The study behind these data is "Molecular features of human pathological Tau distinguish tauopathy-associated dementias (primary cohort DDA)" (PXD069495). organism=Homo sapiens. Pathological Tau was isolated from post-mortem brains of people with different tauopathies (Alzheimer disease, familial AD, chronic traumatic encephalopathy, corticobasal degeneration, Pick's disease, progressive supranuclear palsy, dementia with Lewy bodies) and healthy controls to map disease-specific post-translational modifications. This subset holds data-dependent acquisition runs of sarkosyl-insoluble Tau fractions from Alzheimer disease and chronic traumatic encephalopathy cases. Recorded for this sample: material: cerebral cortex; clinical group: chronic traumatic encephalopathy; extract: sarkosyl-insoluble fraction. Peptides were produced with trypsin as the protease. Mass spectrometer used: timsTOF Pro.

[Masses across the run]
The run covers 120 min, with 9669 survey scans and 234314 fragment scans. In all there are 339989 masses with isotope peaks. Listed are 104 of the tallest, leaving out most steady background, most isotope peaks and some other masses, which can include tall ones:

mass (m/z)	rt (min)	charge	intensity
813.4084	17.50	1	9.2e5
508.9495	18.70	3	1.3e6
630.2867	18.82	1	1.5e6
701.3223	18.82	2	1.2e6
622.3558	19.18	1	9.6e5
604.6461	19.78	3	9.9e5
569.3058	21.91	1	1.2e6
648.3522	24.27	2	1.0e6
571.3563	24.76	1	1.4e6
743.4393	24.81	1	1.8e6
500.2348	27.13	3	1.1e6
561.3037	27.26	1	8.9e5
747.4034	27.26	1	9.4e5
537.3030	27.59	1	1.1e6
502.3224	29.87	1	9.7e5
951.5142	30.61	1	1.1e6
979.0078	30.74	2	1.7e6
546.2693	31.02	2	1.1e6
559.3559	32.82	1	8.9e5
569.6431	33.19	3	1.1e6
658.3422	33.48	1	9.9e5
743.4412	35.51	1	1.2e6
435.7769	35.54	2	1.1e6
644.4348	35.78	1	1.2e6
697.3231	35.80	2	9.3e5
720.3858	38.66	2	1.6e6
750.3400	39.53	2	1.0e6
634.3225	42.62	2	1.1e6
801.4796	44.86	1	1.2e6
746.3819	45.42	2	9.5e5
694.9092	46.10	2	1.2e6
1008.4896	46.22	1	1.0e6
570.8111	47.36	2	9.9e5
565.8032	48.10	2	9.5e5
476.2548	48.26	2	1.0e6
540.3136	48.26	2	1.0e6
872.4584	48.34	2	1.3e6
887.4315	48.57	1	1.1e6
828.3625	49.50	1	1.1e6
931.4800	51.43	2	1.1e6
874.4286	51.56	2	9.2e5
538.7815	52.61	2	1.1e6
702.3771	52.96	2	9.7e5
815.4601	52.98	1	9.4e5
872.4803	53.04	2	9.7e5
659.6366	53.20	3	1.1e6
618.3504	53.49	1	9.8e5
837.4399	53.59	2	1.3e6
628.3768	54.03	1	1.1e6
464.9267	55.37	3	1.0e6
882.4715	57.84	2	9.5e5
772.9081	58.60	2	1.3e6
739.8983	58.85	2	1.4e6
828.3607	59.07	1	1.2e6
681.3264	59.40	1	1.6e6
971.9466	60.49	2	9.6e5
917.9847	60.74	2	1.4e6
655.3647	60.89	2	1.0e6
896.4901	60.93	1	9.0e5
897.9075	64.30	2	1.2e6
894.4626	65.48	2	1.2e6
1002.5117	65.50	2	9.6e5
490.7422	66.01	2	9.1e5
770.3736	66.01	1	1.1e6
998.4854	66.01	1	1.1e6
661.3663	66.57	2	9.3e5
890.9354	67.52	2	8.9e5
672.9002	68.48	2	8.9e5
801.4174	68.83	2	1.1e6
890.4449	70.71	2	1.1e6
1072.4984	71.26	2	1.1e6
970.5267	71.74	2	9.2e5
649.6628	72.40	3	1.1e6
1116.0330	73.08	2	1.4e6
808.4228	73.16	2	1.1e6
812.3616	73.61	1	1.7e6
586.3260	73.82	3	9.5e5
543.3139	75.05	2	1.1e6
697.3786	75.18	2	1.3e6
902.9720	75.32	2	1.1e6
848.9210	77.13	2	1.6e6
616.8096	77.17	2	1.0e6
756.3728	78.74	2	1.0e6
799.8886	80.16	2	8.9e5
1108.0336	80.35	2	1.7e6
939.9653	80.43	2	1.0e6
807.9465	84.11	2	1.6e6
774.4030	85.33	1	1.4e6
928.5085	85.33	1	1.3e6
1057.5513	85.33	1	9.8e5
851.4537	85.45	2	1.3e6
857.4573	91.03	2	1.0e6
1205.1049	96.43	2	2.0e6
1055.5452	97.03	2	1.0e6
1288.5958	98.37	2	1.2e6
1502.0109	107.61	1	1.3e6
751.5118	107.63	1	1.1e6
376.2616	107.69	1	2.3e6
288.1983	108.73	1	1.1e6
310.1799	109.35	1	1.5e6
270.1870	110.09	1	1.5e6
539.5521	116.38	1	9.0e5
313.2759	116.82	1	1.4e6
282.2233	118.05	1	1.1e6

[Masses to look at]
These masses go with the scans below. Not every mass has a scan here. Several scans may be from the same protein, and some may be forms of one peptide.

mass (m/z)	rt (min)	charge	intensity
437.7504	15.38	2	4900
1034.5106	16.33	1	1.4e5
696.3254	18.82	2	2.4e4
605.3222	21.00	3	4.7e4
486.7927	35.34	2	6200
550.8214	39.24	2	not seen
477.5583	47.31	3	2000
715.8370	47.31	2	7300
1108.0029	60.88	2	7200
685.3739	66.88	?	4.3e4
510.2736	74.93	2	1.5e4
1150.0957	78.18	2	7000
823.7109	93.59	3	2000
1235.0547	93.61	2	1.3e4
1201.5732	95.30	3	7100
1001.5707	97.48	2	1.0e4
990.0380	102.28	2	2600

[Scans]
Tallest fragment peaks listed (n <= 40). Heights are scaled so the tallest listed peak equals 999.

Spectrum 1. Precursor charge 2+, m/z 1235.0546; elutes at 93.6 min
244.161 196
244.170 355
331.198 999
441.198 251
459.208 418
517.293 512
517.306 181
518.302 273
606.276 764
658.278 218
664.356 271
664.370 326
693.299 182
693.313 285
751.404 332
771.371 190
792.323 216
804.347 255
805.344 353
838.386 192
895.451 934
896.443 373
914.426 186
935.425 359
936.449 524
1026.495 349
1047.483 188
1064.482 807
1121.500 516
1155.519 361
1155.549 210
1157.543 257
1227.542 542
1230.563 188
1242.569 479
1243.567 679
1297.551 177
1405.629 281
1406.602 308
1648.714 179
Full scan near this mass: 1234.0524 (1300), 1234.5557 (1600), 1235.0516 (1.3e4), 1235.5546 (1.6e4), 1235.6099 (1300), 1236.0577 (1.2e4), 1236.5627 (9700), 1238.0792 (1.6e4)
Call: DLTEFSELEYSEMGSSFSVSPK
ID confidence: 0.99
From: Reticulon-4 (RTN4, Q9NQC3)
Peak assignments: 331.198 y3; 895.451 y9; 1064.482 b9; 606.276 b5; 1243.567 y12 isotope; 1227.542 b10; 517.293 y5; 1242.569 y12; 459.208 b4; 935.425 b8; 244.170 y2; 1026.495 y10; 751.404 y7; 664.370 y6; 693.313 b6; 1405.629 y13; 804.347 b7-H2O; 441.198 b4-H2O; 1155.549 y11

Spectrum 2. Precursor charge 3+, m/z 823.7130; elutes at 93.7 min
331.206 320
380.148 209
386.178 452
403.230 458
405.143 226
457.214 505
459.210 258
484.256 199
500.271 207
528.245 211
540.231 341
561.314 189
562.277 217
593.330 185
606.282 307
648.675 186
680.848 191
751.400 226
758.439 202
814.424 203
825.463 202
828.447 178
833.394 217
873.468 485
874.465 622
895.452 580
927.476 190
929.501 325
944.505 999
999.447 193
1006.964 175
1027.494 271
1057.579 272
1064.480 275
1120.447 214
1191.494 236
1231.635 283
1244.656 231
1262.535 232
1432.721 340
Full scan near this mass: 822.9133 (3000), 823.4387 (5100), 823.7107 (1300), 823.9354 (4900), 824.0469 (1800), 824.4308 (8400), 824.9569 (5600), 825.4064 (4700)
Same neutral mass as scan 1, in a different charge state and at about the same time. Recurring here: that scan's b4, b5, b9, y7 and y9.
Call: DLTEFSELEYSEMGSSFSVSPK
ID confidence: 0.60
Other contenders: anything else [0.40]
From: Reticulon-4 (RTN4, Q9NQC3), if the peptide is right
Peak assignments: 895.452 y9; 606.282 b5; 1064.480 b9; 459.210 b4; 751.400 y7; 500.271 y5-NH3
Probable second peptide in the scan: TIAEC[Propionamide]LADELINAAK (2+, m/z 823.43): 403.230 y4; 758.439 y7; 873.468 y8; 944.505 y9; 1231.635 y11

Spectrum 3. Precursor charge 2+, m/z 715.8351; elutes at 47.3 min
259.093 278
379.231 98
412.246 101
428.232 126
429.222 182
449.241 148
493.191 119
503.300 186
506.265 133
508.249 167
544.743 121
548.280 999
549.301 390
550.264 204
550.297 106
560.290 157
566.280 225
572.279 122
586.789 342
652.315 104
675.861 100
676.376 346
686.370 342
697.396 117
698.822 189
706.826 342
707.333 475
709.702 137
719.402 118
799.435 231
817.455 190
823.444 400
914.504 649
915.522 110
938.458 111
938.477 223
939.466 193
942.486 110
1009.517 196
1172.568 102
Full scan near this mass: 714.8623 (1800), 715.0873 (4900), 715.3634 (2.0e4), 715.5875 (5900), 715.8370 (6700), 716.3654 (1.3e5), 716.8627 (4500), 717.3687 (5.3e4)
Call: EEYADFKPFER
ID confidence: 0.99
From: Reticulon-4 (RTN4, Q9NQC3)
Peak assignments: 548.280 y4; 707.333 p-H2O^2+ isotope; 823.444 y6; 676.376 y5; 586.789 y9^2+; 706.826 p-H2O^2+; 259.093 b2; 938.477 y7; 1009.517 y8; 493.191 b4; 1172.568 y9

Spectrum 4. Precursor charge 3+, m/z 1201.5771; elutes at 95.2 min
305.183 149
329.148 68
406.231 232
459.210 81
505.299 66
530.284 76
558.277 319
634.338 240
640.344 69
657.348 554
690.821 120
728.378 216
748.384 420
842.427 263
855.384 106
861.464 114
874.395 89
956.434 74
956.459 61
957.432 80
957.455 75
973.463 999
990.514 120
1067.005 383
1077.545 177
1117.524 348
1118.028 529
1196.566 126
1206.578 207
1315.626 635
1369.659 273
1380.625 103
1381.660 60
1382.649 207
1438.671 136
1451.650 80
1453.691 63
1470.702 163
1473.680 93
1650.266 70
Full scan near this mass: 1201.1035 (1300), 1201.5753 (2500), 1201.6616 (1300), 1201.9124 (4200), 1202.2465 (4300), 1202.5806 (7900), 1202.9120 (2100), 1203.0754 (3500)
Call: VTEEVVANMPEGLTPDLVQEAC[Propionamide]ESELNEVTGTK
ID confidence: 0.99
From: Reticulon-4 (RTN4, Q9NQC3)
Peak assignments: 973.463 b9; 1315.626 y24^2+; 657.348 b6; 1118.028 y20^2+ isotope; 748.384 y7; 1067.005 y19^2+; 1117.524 y20^2+; 558.277 b5; 1369.659 b13; 842.427 b8; 634.338 y6; 406.231 y4; 728.378 b7; 1206.578 y11; 1077.545 y10; 1470.702 b14; 305.183 y3; 690.821 y12^2+; 990.514 y9; 861.464 y8; 1380.625 y12; 1473.680 y27^2+; 459.210 b4; 957.432 b9-NH3 isotope; 1451.650 y13; 530.284 a5; 956.434 b9-NH3; 329.148 QEA internal; 505.299 y5; 1453.691 b14-NH3

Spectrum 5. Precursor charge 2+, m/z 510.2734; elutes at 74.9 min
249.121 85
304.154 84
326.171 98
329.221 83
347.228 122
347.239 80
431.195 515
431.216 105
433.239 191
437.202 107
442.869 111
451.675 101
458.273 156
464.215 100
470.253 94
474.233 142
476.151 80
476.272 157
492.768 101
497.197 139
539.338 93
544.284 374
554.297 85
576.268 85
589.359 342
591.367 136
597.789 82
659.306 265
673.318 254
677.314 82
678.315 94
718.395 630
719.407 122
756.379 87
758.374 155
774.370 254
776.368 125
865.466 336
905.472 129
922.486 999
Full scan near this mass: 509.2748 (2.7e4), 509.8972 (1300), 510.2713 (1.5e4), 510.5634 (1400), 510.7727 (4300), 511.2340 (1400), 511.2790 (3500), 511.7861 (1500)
Call: PGFEIETVK
ID confidence: 0.99
From: Asparagine synthetase [glutamine-hydrolyzing] (ASNS, P08243)
Peak assignments: 922.486 y8; 718.395 y6; 431.195 b4; 544.284 b5; 589.359 y5; 865.466 y7; 673.318 b6; 774.370 b7; 433.239 y7^2+; 476.272 y4; 905.472 y8-NH3; 347.228 y3; 329.221 y3-H2O

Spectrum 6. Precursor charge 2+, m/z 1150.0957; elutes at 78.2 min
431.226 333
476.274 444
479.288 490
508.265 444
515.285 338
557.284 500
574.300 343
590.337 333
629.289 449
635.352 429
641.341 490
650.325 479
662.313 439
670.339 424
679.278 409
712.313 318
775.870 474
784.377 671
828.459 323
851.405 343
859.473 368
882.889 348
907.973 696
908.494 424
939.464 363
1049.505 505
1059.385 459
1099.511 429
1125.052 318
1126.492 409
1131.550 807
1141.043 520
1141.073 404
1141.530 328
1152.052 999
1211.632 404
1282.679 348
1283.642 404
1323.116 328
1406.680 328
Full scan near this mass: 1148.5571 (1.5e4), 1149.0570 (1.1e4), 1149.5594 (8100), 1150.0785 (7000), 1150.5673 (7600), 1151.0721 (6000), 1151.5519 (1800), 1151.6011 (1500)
Call: LDSGLGPGSPLSSISAPISTDATR
ID confidence: 0.60
Other contenders: anything else [0.40]
From: Isoform 4 of Serine/threonine-protein kinase WNK1 (WNK1, Q9H4A3-5) (or a close relative), if the peptide is right
Peak assignments: 784.377 b9; 1141.073 p-H2O^2+

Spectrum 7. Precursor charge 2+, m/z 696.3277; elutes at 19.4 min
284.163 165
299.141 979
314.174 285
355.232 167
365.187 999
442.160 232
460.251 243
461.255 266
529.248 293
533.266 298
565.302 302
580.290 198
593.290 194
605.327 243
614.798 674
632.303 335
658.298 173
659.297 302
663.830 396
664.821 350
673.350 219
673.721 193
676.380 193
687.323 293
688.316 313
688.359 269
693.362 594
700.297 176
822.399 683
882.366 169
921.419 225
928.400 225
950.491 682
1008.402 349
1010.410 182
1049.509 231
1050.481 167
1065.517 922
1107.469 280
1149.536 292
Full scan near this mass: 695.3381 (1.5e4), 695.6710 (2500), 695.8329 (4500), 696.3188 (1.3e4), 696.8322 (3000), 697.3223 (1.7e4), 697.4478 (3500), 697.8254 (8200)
Call: YYDKEQTVSMK
ID confidence: 0.99
From: Carbonic anhydrase 4 (CA4, P22748)
Peak assignments: 365.187 y3; 299.141 a2; 1065.517 y9; 822.399 y7; 950.491 y8; 614.798 y10^2+; 693.362 y6; 565.302 y5; 533.266 y9^2+; 687.323 p-H2O^2+; 442.160 b3; 928.400 b7

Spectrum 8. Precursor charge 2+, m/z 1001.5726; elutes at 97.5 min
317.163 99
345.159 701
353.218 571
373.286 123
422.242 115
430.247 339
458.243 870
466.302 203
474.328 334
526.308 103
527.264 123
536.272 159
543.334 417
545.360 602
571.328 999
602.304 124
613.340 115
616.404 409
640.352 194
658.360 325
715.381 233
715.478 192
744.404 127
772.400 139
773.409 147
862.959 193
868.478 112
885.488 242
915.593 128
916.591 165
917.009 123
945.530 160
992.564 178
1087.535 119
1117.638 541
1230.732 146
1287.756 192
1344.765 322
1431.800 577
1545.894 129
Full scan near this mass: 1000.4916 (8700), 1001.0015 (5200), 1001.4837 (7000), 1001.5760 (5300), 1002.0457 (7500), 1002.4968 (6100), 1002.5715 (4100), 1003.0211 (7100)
Call: IGC[Propionamide]LLSGGLDSSLVAATLLK
ID confidence: 0.99
From: Asparagine synthetase [glutamine-hydrolyzing] (ASNS, P08243)
Peak assignments: 571.328 b5; 458.243 b4; 345.159 b3; 545.360 y5; 1431.800 y15; 1117.638 y11; 543.334 a5; 616.404 y6; 430.247 a4; 474.328 y4; 658.360 b6; 1344.765 y14; 885.488 b9; 715.381 b7; 640.352 b6-H2O; 715.478 y7; 1287.756 y13; 992.564 p-H2O^2+; 1230.732 y12; 772.400 b8; 915.593 y9; 744.404 a8; 373.286 y3; 1087.535 b11; 317.163 a3

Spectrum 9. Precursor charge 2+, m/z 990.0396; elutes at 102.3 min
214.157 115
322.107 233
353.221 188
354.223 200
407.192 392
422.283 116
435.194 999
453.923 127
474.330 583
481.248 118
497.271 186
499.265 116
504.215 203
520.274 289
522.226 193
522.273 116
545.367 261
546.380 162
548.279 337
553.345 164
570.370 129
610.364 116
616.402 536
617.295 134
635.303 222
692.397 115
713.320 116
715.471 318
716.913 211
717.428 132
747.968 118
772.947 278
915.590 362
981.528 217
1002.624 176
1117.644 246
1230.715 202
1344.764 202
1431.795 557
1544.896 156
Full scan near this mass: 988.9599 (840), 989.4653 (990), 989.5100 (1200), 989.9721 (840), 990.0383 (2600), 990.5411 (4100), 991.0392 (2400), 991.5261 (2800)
Relative to scan 8, the neutral mass is about 23.07 Da lighter. The peaks in common include scan 8's y5, y6, y7, y9, y11, y12, y14 and y15. Shifted by that mass: scan 8's b6 to 635.303.
Call: IGC[Trioxidation]LLSGGLDSSLVAATLLK
ID confidence: 0.85
Other contenders: anything else [0.15]
From: Asparagine synthetase [glutamine-hydrolyzing] (ASNS, P08243)
Peak assignments: 435.194 b4; 474.330 y4; 1431.795 y15; 616.402 y6; 915.590 y9; 548.279 b5; 715.471 y7; 772.947 y16^2+; 545.367 y5; 1117.644 y11; 322.107 b3; 635.303 b6; 981.528 p-NH3^2+; 1230.715 y12; 1344.764 y14; 1002.624 y10; 1544.896 y16; 617.295 b6-H2O

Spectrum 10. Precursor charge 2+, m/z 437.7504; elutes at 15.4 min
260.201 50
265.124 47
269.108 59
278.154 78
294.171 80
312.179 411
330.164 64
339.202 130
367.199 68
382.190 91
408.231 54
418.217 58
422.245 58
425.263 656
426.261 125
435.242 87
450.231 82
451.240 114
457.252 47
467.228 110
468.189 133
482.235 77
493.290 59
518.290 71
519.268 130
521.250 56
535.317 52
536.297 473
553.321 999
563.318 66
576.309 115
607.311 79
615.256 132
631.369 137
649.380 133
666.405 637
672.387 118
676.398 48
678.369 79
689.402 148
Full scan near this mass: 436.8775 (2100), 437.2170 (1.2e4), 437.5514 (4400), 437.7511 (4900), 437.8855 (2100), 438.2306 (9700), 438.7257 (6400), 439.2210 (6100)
Call: [Glu->pyro-Glu]-EPIQLHR
ID confidence: 0.65
Other contenders: anything else [0.35]
From: Carbonic anhydrase 4 (CA4, P22748), if the peptide is right
Peak assignments: 553.321 y4; 425.263 y3; 666.405 y5; 536.297 y4-NH3; 312.179 y2; 649.380 y5-NH3; 339.202 PIQ internal; 450.231 b4; 563.318 b5; 408.231 y3-NH3

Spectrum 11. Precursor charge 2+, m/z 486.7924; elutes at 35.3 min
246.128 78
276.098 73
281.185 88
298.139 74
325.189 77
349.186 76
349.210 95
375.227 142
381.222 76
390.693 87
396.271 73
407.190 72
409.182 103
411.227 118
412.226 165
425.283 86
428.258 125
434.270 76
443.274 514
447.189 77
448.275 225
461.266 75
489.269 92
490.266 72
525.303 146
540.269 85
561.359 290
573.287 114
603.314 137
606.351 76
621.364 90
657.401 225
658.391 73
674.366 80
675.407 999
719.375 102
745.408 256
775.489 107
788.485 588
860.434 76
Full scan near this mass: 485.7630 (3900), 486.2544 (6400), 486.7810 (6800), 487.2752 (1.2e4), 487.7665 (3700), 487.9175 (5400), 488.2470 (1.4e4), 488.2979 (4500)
Call: SPINIVTTK
ID confidence: 0.99
From: Carbonic anhydrase 4 (CA4, P22748)
Peak assignments: 675.407 y6; 788.485 y7; 443.274 y8^2+; 561.359 y5; 448.275 y4; 657.401 y6-H2O; 412.226 b4; 525.303 b5; 349.210 y3; 281.185 y5^2+; 325.189 PIN internal; 434.270 y8-H2O^2+; 606.351 b6-H2O

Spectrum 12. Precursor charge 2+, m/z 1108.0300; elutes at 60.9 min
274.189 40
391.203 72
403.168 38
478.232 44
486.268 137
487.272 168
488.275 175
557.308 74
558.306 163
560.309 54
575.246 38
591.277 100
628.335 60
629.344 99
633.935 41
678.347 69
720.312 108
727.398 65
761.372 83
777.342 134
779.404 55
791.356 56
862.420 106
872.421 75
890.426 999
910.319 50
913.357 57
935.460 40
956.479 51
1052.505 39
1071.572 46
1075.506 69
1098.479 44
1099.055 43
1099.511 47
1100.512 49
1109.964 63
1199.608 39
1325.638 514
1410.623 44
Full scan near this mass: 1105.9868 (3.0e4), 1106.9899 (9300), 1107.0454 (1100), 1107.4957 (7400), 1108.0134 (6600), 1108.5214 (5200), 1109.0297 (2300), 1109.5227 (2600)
Call: VAEQYEGIPYNSSVLSSPM[Oxidation]K
ID confidence: 0.90
From: Isoform 4 of Serine/threonine-protein kinase WNK1 (WNK1, Q9H4A3-5) (or a close relative)
Peak assignments: 890.426 b8; 1325.638 y12; 777.342 b7; 720.312 b6; 591.277 b5; 872.421 b8-H2O; 391.203 y3; 678.347 y6; 1099.511 p-NH3^2+; 478.232 y4

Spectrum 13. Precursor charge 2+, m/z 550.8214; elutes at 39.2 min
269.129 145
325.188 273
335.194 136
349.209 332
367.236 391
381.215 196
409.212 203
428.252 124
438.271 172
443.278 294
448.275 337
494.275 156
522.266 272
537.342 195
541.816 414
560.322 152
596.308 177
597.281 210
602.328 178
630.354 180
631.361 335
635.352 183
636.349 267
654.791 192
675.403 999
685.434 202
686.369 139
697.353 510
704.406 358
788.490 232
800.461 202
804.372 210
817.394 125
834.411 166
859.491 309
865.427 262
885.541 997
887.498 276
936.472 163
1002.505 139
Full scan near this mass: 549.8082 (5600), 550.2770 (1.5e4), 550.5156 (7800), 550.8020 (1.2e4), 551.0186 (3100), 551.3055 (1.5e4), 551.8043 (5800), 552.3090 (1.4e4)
Against scan 11, this peptide measures about 128.06 Da heavier. Shared peaks include that scan's y3, y4, y6, y7 and y8^2+.
Call: QSPINIVTTK
ID confidence: 0.99
From: Carbonic anhydrase 4 (CA4, P22748)
Peak assignments: 675.403 y6; 885.541 y8; 541.816 p-H2O^2+; 448.275 y4; 349.209 y3; 443.278 y8^2+; 325.188 PIN internal; 522.266 b5-H2O; 788.490 y7; 409.212 b4-NH3; 537.342 PINIV internal; 635.352 b6-H2O; 438.271 PINI internal; 428.252 NIVT internal

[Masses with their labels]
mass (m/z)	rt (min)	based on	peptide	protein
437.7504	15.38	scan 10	[Glu->pyro-Glu]-EPIQLHR (uncertain)	CA4, if the peptide is right
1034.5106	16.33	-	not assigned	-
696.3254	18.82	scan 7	YYDKEQTVSMK	CA4
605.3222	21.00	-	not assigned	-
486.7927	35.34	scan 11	SPINIVTTK	CA4
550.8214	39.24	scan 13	QSPINIVTTK	CA4
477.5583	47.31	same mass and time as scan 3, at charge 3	EEYADFKPFER	RTN4
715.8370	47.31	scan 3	EEYADFKPFER	RTN4
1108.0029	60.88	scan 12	VAEQYEGIPYNSSVLSSPM[Oxidation]K	WNK1 (or a close relative)
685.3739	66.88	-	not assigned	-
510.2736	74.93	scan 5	PGFEIETVK	ASNS
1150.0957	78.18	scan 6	LDSGLGPGSPLSSISAPISTDATR (uncertain)	WNK1 (or a close relative), if the peptide is right
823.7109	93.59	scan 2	DLTEFSELEYSEMGSSFSVSPK (uncertain)	RTN4, if the peptide is right
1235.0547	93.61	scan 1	DLTEFSELEYSEMGSSFSVSPK	RTN4
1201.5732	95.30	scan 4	VTEEVVANMPEGLTPDLVQEAC[Propionamide]ESELNEVTGTK	RTN4
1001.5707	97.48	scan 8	IGC[Propionamide]LLSGGLDSSLVAATLLK	ASNS
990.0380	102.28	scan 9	IGC[Trioxidation]LLSGGLDSSLVAATLLK	ASNS

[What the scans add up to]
- Scans 1, 3 and 4: 3 peptides of Reticulon-4 (RTN4, Q9NQC3). These scans cover residues 288-309, 382-392 and 538-570 of its 1192 residues. Scan 2 may belong here too.
- Scans 5, 8 and 9: 2 peptides of Asparagine synthetase [glutamine-hydrolyzing] (ASNS, P08243). These scans cover residues 224-232 and 253-272 of its 561 residues.
- Scans 7, 11 and 13: 3 peptides of Carbonic anhydrase 4 (CA4, P22748). These scans cover residues 51-60 and 257-267 of its 312 residues. Scan 10 may belong here too.